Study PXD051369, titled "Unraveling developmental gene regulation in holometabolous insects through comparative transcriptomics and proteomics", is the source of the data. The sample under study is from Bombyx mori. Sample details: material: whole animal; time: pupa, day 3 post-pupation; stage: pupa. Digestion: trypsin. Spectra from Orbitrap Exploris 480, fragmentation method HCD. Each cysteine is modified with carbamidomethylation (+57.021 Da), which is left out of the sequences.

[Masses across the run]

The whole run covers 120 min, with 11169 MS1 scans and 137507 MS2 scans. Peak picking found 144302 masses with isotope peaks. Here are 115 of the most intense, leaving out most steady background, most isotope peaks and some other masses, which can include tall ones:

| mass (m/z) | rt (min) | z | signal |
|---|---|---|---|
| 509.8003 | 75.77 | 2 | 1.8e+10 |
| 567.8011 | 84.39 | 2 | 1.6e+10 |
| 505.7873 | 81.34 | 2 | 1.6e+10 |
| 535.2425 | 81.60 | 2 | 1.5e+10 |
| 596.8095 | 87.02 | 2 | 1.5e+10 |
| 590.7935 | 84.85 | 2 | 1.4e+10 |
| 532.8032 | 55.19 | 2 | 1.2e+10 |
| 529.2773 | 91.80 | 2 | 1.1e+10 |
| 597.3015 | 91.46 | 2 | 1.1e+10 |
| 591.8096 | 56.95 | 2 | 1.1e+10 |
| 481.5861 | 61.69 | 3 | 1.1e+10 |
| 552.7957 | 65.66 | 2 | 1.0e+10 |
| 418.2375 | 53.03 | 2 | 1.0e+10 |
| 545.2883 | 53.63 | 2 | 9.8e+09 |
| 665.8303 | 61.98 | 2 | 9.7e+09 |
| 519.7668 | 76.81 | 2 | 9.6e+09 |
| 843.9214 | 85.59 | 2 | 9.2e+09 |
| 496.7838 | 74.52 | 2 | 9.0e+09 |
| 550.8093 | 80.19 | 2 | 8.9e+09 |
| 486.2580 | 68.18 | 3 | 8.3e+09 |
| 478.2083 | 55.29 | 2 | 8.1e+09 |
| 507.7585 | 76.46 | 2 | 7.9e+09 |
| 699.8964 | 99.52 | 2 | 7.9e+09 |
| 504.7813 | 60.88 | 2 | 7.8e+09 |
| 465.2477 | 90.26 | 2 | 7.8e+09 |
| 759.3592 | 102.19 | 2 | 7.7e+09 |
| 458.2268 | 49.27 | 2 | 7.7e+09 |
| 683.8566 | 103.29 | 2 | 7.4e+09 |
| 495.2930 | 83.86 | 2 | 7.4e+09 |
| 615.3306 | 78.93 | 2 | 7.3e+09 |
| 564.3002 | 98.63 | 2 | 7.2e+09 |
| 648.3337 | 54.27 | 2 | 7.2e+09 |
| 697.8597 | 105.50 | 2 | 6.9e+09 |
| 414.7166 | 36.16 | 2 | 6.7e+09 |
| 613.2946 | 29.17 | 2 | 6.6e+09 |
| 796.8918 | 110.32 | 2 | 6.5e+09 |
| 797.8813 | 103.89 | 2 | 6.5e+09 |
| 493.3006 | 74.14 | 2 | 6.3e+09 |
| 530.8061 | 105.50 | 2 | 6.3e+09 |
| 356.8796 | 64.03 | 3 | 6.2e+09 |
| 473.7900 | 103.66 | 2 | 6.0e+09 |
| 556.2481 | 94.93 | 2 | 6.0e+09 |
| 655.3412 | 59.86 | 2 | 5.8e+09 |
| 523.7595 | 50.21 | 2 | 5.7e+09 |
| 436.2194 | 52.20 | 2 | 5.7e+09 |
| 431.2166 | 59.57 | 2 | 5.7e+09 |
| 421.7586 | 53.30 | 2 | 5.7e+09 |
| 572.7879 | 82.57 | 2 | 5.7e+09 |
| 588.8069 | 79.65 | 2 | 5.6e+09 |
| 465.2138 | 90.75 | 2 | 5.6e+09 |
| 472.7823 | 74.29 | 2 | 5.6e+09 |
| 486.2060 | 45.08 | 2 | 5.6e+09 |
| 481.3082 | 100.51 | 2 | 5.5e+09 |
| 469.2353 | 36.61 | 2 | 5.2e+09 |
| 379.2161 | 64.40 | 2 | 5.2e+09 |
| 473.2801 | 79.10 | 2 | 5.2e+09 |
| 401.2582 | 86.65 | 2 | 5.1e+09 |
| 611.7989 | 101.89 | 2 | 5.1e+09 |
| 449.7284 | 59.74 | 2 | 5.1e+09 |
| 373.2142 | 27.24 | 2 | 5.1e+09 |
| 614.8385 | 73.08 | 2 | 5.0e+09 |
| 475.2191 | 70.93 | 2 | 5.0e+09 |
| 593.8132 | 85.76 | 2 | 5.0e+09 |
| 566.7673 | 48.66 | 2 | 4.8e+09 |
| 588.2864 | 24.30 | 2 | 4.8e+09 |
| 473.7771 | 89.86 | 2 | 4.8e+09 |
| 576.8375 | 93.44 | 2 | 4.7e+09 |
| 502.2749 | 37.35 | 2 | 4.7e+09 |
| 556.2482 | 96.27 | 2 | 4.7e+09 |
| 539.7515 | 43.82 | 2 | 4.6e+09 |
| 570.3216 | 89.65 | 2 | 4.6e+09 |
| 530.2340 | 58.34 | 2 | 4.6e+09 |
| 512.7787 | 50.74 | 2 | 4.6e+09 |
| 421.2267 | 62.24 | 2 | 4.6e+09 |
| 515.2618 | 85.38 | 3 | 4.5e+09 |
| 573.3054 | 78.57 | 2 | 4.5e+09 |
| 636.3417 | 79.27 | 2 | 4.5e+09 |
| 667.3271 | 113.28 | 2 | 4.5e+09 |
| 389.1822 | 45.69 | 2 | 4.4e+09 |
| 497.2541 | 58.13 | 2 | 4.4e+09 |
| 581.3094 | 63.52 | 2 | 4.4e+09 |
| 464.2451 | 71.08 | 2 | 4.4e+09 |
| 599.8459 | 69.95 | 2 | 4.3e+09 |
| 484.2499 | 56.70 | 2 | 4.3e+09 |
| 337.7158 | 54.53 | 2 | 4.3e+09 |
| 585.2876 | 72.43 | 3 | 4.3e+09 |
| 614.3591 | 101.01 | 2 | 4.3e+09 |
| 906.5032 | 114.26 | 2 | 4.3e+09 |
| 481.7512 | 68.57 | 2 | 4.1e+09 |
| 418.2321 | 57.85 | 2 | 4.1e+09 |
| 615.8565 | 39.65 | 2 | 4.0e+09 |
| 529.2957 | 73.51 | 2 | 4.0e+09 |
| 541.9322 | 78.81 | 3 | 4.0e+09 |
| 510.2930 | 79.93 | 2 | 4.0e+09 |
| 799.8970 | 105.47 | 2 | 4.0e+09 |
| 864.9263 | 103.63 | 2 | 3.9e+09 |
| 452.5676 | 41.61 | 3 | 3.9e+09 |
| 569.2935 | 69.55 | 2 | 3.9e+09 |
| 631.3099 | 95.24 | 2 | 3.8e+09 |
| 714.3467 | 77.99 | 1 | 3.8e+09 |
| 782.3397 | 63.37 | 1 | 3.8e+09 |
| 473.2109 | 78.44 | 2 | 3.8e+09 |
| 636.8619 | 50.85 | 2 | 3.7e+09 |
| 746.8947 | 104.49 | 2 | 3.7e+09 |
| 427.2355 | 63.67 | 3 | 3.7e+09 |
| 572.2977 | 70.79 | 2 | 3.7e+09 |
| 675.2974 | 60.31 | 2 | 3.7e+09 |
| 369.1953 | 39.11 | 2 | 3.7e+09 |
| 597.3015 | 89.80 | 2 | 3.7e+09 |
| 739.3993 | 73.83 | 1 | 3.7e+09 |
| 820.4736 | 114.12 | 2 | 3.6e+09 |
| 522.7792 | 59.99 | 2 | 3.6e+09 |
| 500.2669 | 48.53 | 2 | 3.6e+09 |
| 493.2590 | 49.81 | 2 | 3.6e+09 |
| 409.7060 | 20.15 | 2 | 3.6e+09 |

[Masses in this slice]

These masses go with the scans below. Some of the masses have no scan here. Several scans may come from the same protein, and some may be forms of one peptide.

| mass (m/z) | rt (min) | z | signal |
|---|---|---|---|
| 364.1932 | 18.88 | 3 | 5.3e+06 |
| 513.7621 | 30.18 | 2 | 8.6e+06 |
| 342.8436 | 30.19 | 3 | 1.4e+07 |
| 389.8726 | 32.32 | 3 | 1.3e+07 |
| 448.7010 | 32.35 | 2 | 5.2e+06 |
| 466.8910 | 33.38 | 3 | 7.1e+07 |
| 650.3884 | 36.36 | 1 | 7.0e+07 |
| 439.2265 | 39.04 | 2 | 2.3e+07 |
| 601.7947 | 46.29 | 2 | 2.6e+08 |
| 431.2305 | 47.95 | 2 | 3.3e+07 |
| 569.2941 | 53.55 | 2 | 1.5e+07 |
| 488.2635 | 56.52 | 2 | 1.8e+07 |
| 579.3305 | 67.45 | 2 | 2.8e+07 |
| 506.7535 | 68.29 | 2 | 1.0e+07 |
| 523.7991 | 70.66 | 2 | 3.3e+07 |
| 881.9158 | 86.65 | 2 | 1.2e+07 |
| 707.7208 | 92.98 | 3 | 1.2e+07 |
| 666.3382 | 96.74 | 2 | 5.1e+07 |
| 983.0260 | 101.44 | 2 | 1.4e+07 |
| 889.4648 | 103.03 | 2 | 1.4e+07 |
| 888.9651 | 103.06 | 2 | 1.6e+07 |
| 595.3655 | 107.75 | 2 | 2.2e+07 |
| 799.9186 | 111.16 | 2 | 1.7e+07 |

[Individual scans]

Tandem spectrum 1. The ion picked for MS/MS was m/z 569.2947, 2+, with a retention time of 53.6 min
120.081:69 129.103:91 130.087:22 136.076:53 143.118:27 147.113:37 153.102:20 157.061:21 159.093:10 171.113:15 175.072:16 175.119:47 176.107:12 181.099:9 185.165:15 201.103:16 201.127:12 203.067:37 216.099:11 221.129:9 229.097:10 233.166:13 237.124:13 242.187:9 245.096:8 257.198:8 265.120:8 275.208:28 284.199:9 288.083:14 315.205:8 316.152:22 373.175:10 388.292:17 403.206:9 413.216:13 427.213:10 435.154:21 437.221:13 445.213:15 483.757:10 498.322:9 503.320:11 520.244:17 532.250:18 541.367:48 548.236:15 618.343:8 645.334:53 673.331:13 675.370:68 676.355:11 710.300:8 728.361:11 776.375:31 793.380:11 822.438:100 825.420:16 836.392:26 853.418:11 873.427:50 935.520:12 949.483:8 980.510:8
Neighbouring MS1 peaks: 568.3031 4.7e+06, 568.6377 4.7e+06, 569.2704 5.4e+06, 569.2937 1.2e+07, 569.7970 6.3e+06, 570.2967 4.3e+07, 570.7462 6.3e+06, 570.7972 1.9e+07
Peptide call: SDIFGDDLKK, 0.99
From: glutamate synthase (NADH) (BmGOGAT, Q0KIX8)
Peak labels:
  147.11 y1
  275.21 y2
  388.29 y3
  503.32 y4
  618.34 y5
  675.37 y6
  822.44 y7
  935.52 y8
  203.07 b2
  316.15 b3
  520.24 b5
  129.10 y1-18
  130.09 y1-17
  257.20 y2-18
  403.21 y7-17(2+)
  445.21 b4-18
  175.07 a2
  288.08 GDD internal
  435.15 FGDD internal
  120.08 immonium F

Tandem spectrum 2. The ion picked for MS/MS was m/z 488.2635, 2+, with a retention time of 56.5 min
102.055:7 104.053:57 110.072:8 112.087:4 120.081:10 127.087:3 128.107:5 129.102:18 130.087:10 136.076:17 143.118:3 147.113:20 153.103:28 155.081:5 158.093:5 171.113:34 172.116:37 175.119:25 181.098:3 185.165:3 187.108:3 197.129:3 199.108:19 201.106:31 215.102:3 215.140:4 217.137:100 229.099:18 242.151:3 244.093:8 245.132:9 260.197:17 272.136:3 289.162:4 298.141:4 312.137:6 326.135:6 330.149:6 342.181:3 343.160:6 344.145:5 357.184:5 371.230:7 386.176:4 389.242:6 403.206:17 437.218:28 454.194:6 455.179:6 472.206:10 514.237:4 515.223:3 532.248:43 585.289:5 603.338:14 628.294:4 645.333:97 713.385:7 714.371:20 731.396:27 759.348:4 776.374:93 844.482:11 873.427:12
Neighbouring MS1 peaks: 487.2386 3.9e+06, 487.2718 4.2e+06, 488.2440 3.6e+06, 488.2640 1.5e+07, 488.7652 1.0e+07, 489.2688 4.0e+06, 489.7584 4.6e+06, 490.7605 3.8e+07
Peptide call: MIQDVELK, 0.99
From: glutamate synthase (NADH) (BmGOGAT, Q0KIX8)
Peak labels:
  147.11 y1
  260.20 y2
  389.24 y3
  603.34 y5
  731.40 y6
  844.48 y7
  245.13 b2
  129.10 y1-18
  130.09 y1-17
  371.23 y3-18
  713.39 y6-18
  714.37 y6-17
  217.14 a2
  326.14 DVE-18 internal
  343.16 QDV internal
  344.15 DVE internal
  472.21 QDVE internal
  102.06 immonium E
  104.05 immonium M

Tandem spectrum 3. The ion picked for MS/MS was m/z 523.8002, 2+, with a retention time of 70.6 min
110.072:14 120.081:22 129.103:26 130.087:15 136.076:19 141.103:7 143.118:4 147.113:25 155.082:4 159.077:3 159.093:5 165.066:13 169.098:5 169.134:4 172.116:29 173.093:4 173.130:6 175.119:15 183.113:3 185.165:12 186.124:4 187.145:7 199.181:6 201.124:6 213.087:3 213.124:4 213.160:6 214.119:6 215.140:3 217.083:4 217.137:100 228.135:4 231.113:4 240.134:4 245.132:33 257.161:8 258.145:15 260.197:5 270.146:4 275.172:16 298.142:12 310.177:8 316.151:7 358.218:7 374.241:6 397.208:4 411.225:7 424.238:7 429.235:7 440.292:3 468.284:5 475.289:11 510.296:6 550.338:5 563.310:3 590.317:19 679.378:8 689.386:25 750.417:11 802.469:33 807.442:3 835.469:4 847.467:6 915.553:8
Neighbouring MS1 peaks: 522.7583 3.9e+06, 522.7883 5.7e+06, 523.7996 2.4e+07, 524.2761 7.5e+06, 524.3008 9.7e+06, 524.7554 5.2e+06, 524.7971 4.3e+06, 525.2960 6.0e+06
Peptide call: MLLVDTVQK, 0.99
From: glutamate synthase (NADH) (BmGOGAT, Q0KIX8)
Peak labels:
  147.11 y1
  275.17 y2
  374.24 y3
  475.29 y4
  590.32 y5
  689.39 y6
  802.47 y7
  915.55 y8
  245.13 b2
  358.22 b3
  129.10 y1-18
  130.09 y1-17
  257.16 y2-18
  258.15 y2-17
  217.14 a2
  173.13 TV-28 internal
  183.11 TV-18 internal
  185.17 LV-28 internal
  201.12 TV internal
  213.16 LV internal
  217.08 DT internal
  228.14 VQ internal
  298.14 VDT-18 internal
  316.15 VDT internal
  429.24 LVDT internal

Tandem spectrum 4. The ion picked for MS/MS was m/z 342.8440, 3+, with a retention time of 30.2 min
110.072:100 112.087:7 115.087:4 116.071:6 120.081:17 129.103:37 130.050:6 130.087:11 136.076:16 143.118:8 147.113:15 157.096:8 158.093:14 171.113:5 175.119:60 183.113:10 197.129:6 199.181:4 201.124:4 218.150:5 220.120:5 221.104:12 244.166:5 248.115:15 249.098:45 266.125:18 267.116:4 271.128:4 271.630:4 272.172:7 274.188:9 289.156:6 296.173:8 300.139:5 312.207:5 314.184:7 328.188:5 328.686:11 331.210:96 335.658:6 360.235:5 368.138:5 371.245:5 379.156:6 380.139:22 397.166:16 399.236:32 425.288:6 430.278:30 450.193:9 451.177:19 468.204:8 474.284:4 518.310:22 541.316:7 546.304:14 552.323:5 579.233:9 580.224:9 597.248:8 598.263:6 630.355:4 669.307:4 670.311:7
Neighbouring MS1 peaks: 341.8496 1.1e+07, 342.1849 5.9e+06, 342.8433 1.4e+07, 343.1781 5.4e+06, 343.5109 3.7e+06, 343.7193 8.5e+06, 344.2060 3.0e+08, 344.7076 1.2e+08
Peptide call: QHMAEVGVR, 0.99
From: glutamate synthase (NADH) (BmGOGAT, Q0KIX8)
Peak labels:
  175.12 y1
  274.19 y2
  331.21 y3
  430.28 y4
  630.36 y6
  266.13 b2
  397.17 b3
  468.20 b4
  597.25 b5
  158.09 y1-17
  314.18 y3-17
  541.32 y5-18
  248.12 b2-18
  249.10 b2-17
  379.16 b3-18
  380.14 b3-17
  450.19 b4-18
  451.18 b4-17
  579.23 b5-18
  580.22 b5-17
  129.10 VG-28 internal
  157.10 VG internal
  110.07 immonium H
  112.09 immonium R-17

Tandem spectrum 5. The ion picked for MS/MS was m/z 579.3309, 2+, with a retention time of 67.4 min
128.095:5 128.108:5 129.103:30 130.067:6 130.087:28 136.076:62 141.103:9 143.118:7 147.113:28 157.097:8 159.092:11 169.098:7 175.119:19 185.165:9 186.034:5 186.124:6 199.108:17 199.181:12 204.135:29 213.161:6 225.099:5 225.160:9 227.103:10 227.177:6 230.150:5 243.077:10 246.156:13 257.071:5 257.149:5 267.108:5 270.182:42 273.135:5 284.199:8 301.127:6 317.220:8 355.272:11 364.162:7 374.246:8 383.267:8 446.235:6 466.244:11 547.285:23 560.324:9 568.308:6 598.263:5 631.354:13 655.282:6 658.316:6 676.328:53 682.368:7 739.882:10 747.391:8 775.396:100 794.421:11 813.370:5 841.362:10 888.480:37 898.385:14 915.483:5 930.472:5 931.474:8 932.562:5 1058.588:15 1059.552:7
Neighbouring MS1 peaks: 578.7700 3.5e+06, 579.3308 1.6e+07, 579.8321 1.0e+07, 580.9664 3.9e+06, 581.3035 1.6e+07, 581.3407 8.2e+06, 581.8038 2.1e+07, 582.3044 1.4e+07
Peptide call: VGLIVETAEAR, 0.99
From: glutamate synthase (NADH) (BmGOGAT, Q0KIX8)
Peak labels:
  175.12 y1
  246.16 y2
  446.24 y4
  547.29 y5
  676.33 y6
  775.40 y7
  888.48 y8
  1058.59 y10
  157.10 b2
  270.18 b3
  383.27 b4
  658.32 y6-18
  129.10 a2
  355.27 a4
  185.17 IV-28 internal
  199.18 LI-28 internal
  213.16 IV internal
  227.18 LI internal
  284.20 GLI internal

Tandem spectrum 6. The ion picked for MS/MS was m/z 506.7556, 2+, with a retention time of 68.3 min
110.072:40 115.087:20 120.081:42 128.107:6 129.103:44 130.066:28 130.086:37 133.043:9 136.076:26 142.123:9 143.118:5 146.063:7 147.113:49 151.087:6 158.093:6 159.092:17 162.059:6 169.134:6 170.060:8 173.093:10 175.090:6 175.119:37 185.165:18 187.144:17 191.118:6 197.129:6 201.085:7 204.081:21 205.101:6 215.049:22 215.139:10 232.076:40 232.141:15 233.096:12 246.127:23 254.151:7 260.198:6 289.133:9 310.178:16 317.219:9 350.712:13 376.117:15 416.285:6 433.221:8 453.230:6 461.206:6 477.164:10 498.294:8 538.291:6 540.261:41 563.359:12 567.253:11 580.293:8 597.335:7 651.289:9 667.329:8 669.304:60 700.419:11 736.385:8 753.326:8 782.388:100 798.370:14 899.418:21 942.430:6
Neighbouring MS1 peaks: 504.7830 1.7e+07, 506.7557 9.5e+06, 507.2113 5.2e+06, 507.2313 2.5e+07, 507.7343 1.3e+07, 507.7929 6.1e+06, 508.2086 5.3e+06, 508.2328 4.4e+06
Peptide call: ITMEDIYK, 0.99
From: glutamate synthase (NADH) (BmGOGAT, Q0KIX8)
Peak labels:
  147.11 y1
  310.18 y2
  538.29 y4
  667.33 y5
  798.37 y6
  899.42 y7
  215.14 b2
  129.10 y1-18
  130.09 y1-17
  197.13 b2-18
  187.14 a2
  136.08 immonium Y
Probable second peptide in the scan: ACLESFMR, charge 2, m/z 507.23; its peaks: y1 175.12, b2 232.08, y3 453.23, y4 540.26, y5 669.30, y6 782.39

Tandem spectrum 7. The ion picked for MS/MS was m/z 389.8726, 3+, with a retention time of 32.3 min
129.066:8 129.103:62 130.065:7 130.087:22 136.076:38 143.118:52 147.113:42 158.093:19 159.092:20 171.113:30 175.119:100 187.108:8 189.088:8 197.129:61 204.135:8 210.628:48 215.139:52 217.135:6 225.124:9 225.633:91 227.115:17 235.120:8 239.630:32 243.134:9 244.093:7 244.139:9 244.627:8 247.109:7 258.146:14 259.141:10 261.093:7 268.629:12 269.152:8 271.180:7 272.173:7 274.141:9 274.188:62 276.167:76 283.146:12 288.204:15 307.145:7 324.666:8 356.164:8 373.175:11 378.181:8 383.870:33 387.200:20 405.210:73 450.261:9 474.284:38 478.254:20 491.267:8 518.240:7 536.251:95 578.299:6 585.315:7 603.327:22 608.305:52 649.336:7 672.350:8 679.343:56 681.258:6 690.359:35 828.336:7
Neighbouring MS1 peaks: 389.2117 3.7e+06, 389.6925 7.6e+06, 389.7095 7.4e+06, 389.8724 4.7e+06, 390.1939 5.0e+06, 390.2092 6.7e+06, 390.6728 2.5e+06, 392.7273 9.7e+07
Peptide call: SRPHSEWLR, 0.99
From: glutamate synthase (NADH) (BmGOGAT, Q0KIX8)
Peak labels:
  175.12 y1
  288.20 y2
  474.28 y3
  603.33 y4
  690.36 y5
  244.14 b2
  478.25 b4
  239.63 b4(2+)
  283.15 b5(2+)
  158.09 y1-17
  271.18 y2-17
  585.32 y4-18
  672.35 y5-18
  405.21 y6-18(2+)
  227.12 b2-17
  274.14 b5-18(2+)
  450.26 a4
  383.87 p-18(3+)
  159.09 immonium W

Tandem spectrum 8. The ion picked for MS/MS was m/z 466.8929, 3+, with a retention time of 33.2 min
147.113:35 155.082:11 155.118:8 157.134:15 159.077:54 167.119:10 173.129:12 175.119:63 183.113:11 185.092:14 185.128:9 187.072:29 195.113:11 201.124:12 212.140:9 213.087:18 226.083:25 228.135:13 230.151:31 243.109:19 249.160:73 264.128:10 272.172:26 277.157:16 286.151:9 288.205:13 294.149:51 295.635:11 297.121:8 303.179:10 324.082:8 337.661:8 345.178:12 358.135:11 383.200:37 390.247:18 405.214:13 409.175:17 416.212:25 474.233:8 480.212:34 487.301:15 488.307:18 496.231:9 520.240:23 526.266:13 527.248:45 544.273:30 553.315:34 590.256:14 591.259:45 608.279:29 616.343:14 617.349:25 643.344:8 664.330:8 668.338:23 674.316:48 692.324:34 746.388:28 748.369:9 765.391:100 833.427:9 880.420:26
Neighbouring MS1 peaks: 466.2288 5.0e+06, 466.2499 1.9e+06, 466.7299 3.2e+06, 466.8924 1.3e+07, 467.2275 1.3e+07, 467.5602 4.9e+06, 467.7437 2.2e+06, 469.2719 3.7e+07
Peptide call: YLNQDPDYSKR, 0.99
From: glutamate synthase (NADH) (BmGOGAT, Q0KIX8)
Peak labels:
  175.12 y1
  390.25 y3
  553.32 y4
  668.34 y5
  765.39 y6
  383.20 y6(2+)
  880.42 y7
  277.16 b2
  748.37 y6-17
  496.23 y8-17(2+)
  249.16 a2
  358.14 NQD internal

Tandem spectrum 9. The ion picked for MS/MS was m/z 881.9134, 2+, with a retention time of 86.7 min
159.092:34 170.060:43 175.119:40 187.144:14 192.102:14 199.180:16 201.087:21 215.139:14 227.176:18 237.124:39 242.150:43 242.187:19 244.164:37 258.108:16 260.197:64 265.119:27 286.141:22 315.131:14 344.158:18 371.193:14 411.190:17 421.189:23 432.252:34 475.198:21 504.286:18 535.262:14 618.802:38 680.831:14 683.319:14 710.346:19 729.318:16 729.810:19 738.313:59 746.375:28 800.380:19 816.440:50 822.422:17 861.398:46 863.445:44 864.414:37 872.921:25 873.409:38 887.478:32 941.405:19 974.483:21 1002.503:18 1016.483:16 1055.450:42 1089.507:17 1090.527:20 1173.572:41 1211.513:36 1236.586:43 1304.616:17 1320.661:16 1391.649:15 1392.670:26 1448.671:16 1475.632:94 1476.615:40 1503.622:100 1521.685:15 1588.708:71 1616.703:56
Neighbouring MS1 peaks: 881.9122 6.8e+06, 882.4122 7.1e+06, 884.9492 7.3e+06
Peptide call: EALGSMGNDAPLACLSR isolated at M+1, 0.90
From: glutamate synthase (NADH) (BmGOGAT, Q0KIX8)
Peak labels:
  175.12 y1
  535.26 y4
  816.44 y7
  887.48 y8
  1002.50 y9
  1173.57 y11
  1304.62 y12
  1391.65 y13
  1448.67 y14
  201.09 b2
  371.19 b4

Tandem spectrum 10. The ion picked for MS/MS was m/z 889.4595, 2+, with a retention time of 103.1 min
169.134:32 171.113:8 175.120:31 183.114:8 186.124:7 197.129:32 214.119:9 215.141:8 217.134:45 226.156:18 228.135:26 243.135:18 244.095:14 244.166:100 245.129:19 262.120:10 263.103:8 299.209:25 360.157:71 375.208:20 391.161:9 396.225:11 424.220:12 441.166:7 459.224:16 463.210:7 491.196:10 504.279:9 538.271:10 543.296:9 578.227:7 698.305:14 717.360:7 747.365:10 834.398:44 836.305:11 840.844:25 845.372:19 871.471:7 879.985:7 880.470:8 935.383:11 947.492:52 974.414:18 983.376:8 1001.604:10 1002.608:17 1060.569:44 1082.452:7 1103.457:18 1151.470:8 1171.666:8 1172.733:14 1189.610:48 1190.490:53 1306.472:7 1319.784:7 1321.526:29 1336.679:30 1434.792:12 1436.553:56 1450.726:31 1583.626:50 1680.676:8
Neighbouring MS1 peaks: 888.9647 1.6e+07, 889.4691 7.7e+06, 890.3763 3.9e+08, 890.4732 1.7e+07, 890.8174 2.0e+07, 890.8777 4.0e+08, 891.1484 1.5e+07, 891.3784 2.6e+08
Peptide call: IGGVNFEILSNETLDR isolated at M+1, 0.99
From: glutamate synthase (NADH) (BmGOGAT, Q0KIX8)
Peak labels:
  175.12 y1
  504.28 y4
  747.37 y6
  834.40 y7
  1060.57 y9
  1189.61 y10
  1336.68 y11
  1450.73 y12
  171.11 b2
  228.14 b3
  717.36 b7
  424.22 b5-17
  214.12 GGV internal
  391.16 NFE internal

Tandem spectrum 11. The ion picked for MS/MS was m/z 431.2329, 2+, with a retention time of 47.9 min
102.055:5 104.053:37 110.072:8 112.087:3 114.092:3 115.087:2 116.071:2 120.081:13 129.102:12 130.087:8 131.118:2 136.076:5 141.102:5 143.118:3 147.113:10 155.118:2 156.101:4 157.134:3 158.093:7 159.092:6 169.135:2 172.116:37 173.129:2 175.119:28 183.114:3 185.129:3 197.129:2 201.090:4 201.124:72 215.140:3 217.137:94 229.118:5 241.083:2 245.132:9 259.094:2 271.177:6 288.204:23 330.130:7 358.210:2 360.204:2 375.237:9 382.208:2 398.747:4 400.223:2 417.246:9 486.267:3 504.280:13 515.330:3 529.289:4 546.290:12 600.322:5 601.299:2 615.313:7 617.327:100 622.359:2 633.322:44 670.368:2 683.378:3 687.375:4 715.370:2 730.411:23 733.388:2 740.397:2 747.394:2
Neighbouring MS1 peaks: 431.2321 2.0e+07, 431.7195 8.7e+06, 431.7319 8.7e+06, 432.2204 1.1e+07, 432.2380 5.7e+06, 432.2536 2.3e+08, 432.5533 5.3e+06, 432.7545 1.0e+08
Peptide call: MLAEEIR, 0.60 / MIAEEIR, 0.25
From: glutamate synthase (NADH) (BmGOGAT, Q0KIX8)
Peak labels, taking the likeliest candidate:
  175.12 y1
  288.20 y2
  417.25 y3
  546.29 y4
  617.33 y5
  730.41 y6
  245.13 b2
  158.09 y1-17
  271.18 y2-17
  400.22 y3-17
  217.14 a2
  157.13 LA-28 internal
  185.13 LA internal
  241.08 EE-18 internal
  259.09 EE internal
  330.13 AEE internal
  102.06 immonium E
  104.05 immonium M
  112.09 immonium R-17

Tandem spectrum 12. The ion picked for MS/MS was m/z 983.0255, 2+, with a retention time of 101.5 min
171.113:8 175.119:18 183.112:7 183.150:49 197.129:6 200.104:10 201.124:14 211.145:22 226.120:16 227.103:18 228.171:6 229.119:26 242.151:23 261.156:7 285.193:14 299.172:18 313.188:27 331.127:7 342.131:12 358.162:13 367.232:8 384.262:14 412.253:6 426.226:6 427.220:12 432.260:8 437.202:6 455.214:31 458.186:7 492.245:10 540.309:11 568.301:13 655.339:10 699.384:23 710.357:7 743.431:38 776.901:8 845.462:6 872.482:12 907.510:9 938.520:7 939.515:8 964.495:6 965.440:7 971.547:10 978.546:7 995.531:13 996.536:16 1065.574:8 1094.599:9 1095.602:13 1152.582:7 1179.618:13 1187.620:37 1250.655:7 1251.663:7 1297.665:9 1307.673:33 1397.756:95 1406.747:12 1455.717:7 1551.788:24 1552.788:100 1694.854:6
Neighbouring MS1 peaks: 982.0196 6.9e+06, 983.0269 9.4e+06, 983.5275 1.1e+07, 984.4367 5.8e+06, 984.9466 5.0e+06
Peptide call: LDEPIPISEVEPASEIVK, 0.90
From: glutamate synthase (NADH) (BmGOGAT, Q0KIX8)
Peak labels:
  743.43 y7
  872.48 y8
  971.55 y9
  1187.62 y11
  1397.76 y13
  699.38 y13(2+)
  229.12 b2
  358.16 b3
  455.21 b4
  568.30 b5
  228.17 y2-18
  437.20 b4-18
  201.12 a2
  427.22 a4
  540.31 a5
  342.13 DEP internal

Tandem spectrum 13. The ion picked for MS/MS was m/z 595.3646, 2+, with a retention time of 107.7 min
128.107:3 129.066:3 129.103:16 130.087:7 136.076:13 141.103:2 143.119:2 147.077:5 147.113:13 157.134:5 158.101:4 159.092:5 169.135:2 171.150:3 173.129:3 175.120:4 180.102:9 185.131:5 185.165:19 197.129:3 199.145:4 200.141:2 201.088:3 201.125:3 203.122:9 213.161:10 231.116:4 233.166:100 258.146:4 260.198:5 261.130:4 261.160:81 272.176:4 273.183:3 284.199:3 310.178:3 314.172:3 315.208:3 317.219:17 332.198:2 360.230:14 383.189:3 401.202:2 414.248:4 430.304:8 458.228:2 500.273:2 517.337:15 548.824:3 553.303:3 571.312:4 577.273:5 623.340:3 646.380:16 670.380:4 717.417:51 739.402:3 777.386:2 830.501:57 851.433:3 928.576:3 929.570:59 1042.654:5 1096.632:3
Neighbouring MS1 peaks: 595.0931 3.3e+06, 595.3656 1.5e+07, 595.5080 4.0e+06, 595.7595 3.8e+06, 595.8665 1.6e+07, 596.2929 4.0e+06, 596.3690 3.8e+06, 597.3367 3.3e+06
Peptide call: FLVLAESLGLK, 0.99
From: glutamate synthase (NADH) (BmGOGAT, Q0KIX8)
Peak labels:
  147.11 y1
  260.20 y2
  317.22 y3
  430.30 y4
  517.34 y5
  646.38 y6
  717.42 y7
  830.50 y8
  929.57 y9
  1042.65 y10
  261.16 b2
  360.23 b3
  129.10 y1-18
  130.09 y1-17
  233.17 a2
  157.13 LA-28 internal
  173.13 SL-28 internal
  185.13 LA internal
  185.17 LV-28 internal
  201.09 AE internal
  201.13 SL internal
  213.16 LV internal
  258.15 SLG internal
  284.20 VLA internal
  314.17 LAE internal
  401.20 LAES internal

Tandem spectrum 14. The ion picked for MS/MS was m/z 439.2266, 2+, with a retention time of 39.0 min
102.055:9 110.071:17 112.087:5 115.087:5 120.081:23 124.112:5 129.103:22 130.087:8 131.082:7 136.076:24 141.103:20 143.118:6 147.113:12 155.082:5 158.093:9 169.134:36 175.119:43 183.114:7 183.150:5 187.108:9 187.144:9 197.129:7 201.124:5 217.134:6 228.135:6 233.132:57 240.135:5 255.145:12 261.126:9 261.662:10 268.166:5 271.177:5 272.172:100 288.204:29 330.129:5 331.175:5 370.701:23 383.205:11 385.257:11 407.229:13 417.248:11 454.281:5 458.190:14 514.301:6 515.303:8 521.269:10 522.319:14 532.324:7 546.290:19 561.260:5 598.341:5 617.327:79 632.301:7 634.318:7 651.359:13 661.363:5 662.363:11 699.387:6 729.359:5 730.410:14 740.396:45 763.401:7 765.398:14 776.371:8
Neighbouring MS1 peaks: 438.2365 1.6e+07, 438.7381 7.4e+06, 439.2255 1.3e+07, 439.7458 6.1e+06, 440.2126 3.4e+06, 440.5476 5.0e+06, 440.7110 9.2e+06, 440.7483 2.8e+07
Peptide call: M[Oxidation]LAEEIR, 0.70 / M[Oxidation]IAEEIR, 0.30
From: glutamate synthase (NADH) (BmGOGAT, Q0KIX8)
Peak labels, taking the likeliest candidate:
  175.12 y1
  288.20 y2
  417.25 y3
  546.29 y4
  617.33 y5
  730.41 y6
  261.13 b2
  158.09 y1-17
  271.18 y2-17
  197.13 b2-64
  268.17 b3-64
  233.13 a2
  407.23 p-64(2+)
  330.13 AEE internal
  102.06 immonium E
  112.09 immonium R-17

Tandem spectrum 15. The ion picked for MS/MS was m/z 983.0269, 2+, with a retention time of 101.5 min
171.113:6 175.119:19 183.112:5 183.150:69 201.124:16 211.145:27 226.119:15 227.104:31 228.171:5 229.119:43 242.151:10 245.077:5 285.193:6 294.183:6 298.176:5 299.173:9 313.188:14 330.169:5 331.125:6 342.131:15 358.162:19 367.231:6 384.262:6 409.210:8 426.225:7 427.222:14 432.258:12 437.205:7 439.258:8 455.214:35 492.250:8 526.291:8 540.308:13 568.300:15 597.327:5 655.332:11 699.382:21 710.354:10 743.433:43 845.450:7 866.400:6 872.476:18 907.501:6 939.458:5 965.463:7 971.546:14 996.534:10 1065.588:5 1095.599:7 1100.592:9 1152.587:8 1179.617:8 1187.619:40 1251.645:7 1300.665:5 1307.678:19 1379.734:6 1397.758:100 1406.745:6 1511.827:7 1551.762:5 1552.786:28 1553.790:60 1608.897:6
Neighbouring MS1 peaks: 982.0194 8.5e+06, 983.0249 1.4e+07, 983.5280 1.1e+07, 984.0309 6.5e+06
The same precursor as scan 12 and at about the same time. Recurring here: scan 12's b4, b5, y7, y8, y9, y11, y13 and y13(2+).
Peptide call: LDEPIPISEVEPASEIVK, 0.99
From: glutamate synthase (NADH) (BmGOGAT, Q0KIX8)
Peak labels:
  743.43 y7
  872.48 y8
  971.55 y9
  1100.59 y10
  1187.62 y11
  1397.76 y13
  699.38 y13(2+)
  229.12 b2
  358.16 b3
  455.21 b4
  568.30 b5
  228.17 y2-18
  437.21 b4-18
  201.12 a2
  330.17 a3
  427.22 a4
  540.31 a5
  183.15 PI-28 internal
  211.15 PI internal
  227.10 EP internal
  245.08 DE internal
  298.18 PIS internal
  342.13 DEP internal
  526.29 PISEV internal
  597.33 PASEIV internal
  655.33 PISEVE internal

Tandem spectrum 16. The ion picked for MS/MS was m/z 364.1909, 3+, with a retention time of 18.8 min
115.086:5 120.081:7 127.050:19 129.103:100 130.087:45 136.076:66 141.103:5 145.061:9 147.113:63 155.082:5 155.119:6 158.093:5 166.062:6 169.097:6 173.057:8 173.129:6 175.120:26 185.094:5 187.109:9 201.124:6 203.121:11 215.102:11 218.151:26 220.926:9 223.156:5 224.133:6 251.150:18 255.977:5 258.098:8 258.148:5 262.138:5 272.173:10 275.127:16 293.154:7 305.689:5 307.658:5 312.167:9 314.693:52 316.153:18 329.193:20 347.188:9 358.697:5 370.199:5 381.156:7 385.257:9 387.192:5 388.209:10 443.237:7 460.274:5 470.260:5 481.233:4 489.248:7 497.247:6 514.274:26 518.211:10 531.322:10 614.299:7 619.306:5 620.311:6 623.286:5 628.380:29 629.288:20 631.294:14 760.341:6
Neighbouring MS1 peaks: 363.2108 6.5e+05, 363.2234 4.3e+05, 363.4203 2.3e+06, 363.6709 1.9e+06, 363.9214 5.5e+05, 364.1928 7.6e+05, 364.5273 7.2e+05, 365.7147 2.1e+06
Peptide call: LHHQDIEAK, 0.90
From: glutamate synthase (NADH) (BmGOGAT, Q0KIX8)
Peak labels:
  147.11 y1
  218.15 y2
  347.19 y3
  460.27 y4
  489.25 y8(2+)
  251.15 b2
  388.21 b3
  631.29 b5
  316.15 b5(2+)
  129.10 y1-18
  130.09 y1-17
  201.12 y2-17
  370.20 b3-18
  223.16 a2
  518.21 HHQD internal

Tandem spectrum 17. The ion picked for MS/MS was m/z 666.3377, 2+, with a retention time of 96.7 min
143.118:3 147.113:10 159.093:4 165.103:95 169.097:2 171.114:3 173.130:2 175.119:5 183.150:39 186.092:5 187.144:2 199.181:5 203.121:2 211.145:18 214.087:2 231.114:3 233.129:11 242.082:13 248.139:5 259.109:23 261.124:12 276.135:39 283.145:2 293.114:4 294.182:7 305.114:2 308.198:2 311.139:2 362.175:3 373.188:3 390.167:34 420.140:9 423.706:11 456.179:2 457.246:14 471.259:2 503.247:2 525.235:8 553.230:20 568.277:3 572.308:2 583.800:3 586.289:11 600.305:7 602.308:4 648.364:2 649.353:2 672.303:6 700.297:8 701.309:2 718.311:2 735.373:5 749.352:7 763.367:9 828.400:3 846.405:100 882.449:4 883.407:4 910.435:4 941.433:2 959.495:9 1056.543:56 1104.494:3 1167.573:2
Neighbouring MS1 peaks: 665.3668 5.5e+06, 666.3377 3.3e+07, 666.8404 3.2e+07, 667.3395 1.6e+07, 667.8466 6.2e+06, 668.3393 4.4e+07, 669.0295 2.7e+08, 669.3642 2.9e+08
Peptide call: FQPLPYEYFK, 0.99
From: glutamate synthase (NADH) (BmGOGAT, Q0KIX8)
Peak labels:
  147.11 y1
  294.18 y2
  457.25 y3
  586.29 y4
  749.35 y5
  846.41 y6
  423.71 y6(2+)
  959.50 y7
  1056.54 y8
  276.14 b2
  373.19 b3
  568.28 y4-18
  828.40 y6-18
  583.80 y9-18(2+)
  259.11 b2-17
  248.14 a2
  183.15 PL-28 internal
  211.15 PL internal
  233.13 PY-28 internal
  261.12 PY internal
  283.15 YF-28 internal
  293.11 YE internal
  308.20 PLP internal
  311.14 YF internal
  390.17 PYE internal
  456.18 YEY internal
  471.26 PLPY internal
  553.23 PYEY internal
  600.31 PLPYE internal
  700.30 PYEYF internal
  763.37 PLPYEY internal

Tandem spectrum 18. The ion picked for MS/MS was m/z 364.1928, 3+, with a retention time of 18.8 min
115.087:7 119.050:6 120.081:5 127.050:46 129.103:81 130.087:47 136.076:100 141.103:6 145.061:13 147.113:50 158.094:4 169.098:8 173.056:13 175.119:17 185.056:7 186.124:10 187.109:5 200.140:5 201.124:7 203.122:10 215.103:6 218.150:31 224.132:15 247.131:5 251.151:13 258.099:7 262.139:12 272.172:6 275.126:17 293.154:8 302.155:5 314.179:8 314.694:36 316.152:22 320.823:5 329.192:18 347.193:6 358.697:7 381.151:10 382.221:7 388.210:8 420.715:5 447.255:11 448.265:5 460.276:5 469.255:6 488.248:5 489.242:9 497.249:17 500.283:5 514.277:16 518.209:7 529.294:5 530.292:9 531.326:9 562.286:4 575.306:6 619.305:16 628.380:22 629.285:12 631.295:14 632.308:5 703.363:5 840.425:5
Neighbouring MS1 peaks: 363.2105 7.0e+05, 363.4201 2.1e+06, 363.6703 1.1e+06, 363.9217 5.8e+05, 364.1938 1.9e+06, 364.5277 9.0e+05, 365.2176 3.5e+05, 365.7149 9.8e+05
The same precursor as scan 16 and at about the same time. Recurring here: that scan's b3, b5, b5(2+), y1, y2, y3, y4 and y8(2+).
Peptide call: LHHQDIEAK, 0.99
From: glutamate synthase (NADH) (BmGOGAT, Q0KIX8)
Peak labels:
  147.11 y1
  218.15 y2
  347.19 y3
  460.28 y4
  575.31 y5
  703.36 y6
  840.43 y7
  420.72 y7(2+)
  489.24 y8(2+)
  251.15 b2
  388.21 b3
  631.30 b5
  316.15 b5(2+)
  129.10 y1-18
  130.09 y1-17
  200.14 y2-18
  201.12 y2-17
  381.15 HQD internal
  518.21 HHQD internal

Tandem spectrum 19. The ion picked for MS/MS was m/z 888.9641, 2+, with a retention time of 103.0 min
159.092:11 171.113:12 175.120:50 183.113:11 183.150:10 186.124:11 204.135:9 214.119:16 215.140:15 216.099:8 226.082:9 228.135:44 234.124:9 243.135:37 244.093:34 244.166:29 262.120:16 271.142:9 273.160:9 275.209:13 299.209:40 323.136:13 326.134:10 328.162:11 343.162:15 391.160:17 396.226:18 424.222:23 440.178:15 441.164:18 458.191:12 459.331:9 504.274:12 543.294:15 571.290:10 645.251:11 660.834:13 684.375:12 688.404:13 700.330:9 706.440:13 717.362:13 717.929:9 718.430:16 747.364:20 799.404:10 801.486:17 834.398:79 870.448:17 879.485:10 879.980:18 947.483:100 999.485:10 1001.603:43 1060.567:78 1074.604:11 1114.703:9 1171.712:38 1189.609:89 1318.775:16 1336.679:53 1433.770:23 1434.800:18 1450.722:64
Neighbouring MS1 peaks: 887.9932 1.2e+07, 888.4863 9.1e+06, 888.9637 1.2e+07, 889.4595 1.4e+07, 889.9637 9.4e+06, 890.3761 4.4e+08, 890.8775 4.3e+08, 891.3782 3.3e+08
Peptide call: IGGVNFEILSNETLDR, 0.99
From: glutamate synthase (NADH) (BmGOGAT, Q0KIX8)
Peak labels:
  175.12 y1
  504.27 y4
  747.36 y6
  834.40 y7
  947.48 y8
  1060.57 y9
  1189.61 y10
  1336.68 y11
  1450.72 y12
  171.11 b2
  228.14 b3
  717.36 b7
  424.22 b5-17
  571.29 b6-17
  700.33 b7-17
  186.12 VN-28 internal
  214.12 VN internal
  215.14 TL internal
  216.10 NE-28 internal
  226.08 NE-18 internal
  234.12 NF-28 internal
  243.14 EI internal
  244.09 NE internal
  262.12 NF internal
  271.14 GVN internal
  328.16 GGVN internal
  391.16 NFE internal

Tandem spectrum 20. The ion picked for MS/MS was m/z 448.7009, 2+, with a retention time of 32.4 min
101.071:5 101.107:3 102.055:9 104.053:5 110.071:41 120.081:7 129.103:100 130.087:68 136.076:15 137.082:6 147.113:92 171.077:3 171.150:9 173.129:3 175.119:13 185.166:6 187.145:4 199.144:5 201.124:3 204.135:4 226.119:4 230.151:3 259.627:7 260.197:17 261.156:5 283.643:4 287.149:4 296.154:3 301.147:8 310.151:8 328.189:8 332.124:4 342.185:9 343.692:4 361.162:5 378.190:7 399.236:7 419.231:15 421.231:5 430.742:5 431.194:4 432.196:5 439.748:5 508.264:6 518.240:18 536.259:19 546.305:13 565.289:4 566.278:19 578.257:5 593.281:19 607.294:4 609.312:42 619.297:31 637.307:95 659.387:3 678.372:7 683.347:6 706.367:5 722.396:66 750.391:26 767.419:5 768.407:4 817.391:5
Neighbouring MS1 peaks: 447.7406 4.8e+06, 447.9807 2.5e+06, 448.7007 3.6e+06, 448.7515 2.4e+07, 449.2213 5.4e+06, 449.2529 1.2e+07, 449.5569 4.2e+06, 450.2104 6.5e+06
Peptide call: not identified

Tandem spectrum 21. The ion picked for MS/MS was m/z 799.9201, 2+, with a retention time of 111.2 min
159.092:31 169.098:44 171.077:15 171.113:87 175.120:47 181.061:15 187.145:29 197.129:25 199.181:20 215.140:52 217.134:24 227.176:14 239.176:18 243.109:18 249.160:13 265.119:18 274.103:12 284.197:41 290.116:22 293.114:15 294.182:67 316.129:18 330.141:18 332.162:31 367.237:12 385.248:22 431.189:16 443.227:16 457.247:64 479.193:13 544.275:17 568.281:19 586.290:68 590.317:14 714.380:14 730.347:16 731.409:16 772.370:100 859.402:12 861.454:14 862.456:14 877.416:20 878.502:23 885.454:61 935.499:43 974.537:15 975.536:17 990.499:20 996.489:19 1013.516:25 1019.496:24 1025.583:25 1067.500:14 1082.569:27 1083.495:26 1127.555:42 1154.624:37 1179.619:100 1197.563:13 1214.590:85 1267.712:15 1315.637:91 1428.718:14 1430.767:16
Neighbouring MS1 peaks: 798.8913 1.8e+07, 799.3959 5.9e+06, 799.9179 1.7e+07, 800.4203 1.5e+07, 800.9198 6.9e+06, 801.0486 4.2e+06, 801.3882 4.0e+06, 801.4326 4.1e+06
Peptide call: GLLTSNQLWEYFK, 0.90
From: glutamate synthase (NADH) (BmGOGAT, Q0KIX8)
Peak labels:
  294.18 y2
  457.25 y3
  586.29 y4
  772.37 y5
  885.45 y6
  443.23 y6(2+)
  1013.52 y7
  1127.56 y8
  1214.59 y9
  1315.64 y10
  1428.72 y11
  171.11 b2
  284.20 b3
  385.25 b4
  714.38 b7
  568.28 y4-18
  996.49 y7-17
  1197.56 y9-17
  367.24 b4-18
  187.15 LT-28 internal
  197.13 LT-18 internal
  199.18 LL-28 internal
  215.14 LT internal
  227.18 LL internal
  243.11 NQ internal
  265.12 EY-28 internal
  293.11 EY internal
  316.13 WE internal
  330.14 SNQ internal
  431.19 TSNQ internal
  479.19 WEY internal
  159.09 immonium W

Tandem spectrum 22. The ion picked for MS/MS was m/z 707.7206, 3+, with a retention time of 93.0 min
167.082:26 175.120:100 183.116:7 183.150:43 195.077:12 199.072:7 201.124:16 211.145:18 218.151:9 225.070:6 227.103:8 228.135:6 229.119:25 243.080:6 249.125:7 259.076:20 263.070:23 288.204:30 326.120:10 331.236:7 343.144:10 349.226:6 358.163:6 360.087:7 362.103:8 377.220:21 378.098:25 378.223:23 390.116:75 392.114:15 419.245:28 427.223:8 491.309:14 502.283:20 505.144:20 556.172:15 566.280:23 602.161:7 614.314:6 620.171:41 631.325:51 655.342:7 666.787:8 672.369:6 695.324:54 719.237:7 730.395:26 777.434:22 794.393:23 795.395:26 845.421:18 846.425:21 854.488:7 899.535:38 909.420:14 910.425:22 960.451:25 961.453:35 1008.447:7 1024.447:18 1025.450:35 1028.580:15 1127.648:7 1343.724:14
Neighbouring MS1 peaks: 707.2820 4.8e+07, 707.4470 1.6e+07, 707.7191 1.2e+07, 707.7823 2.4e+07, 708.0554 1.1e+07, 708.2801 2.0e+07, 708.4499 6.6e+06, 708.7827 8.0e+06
Relative to scan 15, this peptide measures about 156.10 Da heavier. Recurring here: that scan's b2 and b3. Shifted by that mass, divided by the ion's charge: scan 15's y7 to 899.54 (y8 here), y8 to 1028.58 (y9 here), y9 to 1127.65 (y10 here), y11 to 1343.72 (y12 here), y13(2+) to 777.43 (y14(2+) here).
Peptide call: LDEPIPISEVEPASEIVKR, 0.90
From: glutamate synthase (NADH) (BmGOGAT, Q0KIX8)
Peak labels:
  175.12 y1
  899.54 y8
  1028.58 y9
  1127.65 y10
  1343.72 y12
  672.37 y12(2+)
  777.43 y14(2+)
  229.12 b2
  358.16 b3
  201.12 a2

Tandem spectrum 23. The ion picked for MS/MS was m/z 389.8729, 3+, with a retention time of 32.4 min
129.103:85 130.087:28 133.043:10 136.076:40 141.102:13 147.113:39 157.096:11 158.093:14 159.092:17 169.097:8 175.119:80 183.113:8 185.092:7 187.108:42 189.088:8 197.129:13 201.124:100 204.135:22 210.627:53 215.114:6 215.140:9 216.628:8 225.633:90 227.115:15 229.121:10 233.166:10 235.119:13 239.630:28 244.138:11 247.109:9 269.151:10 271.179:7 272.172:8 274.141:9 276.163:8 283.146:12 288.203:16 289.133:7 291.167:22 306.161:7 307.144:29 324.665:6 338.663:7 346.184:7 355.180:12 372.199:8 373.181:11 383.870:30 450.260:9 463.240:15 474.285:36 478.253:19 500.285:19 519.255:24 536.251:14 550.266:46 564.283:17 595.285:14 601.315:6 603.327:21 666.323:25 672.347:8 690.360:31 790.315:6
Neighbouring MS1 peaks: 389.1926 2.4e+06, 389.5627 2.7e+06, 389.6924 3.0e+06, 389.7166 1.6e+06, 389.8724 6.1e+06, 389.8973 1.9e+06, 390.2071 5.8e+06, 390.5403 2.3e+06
Same precursor as scan 7 and at about the same time. The peaks in common include scan 7's b4, b4(2+), b5(2+), y1, y2, y3, y4 and y5.
Peptide call: SRPHSEWLR, 0.99
From: glutamate synthase (NADH) (BmGOGAT, Q0KIX8)
Peak labels:
  175.12 y1
  288.20 y2
  474.29 y3
  603.33 y4
  690.36 y5
  244.14 b2
  478.25 b4
  239.63 b4(2+)
  283.15 b5(2+)
  158.09 y1-17
  271.18 y2-17
  672.35 y5-18
  227.12 b2-17
  274.14 b5-18(2+)
  338.66 b6-18(2+)
  450.26 a4
  383.87 p-18(3+)
  159.09 immonium W

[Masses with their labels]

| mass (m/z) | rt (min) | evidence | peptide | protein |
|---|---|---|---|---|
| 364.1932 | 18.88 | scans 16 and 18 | LHHQDIEAK | BmGOGAT |
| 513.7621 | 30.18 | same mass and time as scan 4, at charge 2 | QHMAEVGVR | BmGOGAT |
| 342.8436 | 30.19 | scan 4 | QHMAEVGVR | BmGOGAT |
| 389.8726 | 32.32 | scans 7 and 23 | SRPHSEWLR | BmGOGAT |
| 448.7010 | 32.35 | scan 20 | unknown | - |
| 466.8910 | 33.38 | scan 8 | YLNQDPDYSKR | BmGOGAT |
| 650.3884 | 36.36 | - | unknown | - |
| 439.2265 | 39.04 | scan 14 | M[Oxidation]LAEEIR (I or L uncertain) | BmGOGAT |
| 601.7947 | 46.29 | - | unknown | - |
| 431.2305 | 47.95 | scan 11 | MLAEEIR (I or L uncertain) | BmGOGAT |
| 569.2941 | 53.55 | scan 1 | SDIFGDDLKK | BmGOGAT |
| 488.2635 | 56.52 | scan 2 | MIQDVELK | BmGOGAT |
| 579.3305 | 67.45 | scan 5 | VGLIVETAEAR | BmGOGAT |
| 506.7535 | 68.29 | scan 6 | ITMEDIYK | BmGOGAT |
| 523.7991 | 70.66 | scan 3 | MLLVDTVQK | BmGOGAT |
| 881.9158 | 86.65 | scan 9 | EALGSMGNDAPLACLSR isolated at M+1 | BmGOGAT |
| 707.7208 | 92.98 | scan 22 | LDEPIPISEVEPASEIVKR | BmGOGAT |
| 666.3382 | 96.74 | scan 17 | FQPLPYEYFK | BmGOGAT |
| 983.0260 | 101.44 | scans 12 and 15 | LDEPIPISEVEPASEIVK | BmGOGAT |
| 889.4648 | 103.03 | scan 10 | IGGVNFEILSNETLDR isolated at M+1 | BmGOGAT |
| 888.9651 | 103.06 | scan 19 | IGGVNFEILSNETLDR | BmGOGAT |
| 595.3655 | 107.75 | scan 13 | FLVLAESLGLK | BmGOGAT |
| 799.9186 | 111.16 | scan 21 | GLLTSNQLWEYFK | BmGOGAT |

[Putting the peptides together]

- Scans 1, 2, 3, 4, 5, 6, 7, 8, 9, 10, 11, 12, 13, 14, 15, 16, 17, 18, 19, 21, 22 and 23: 17 peptides of glutamate synthase (NADH) (BmGOGAT, Q0KIX8). These scans cover residues 103-122, 198-210, 270-279, 408-416, 418-425, 431-439, 442-449, 499-525, 667-677, 774-789, 865-883, 925-935 and 1172-1187 of its 2046 residues.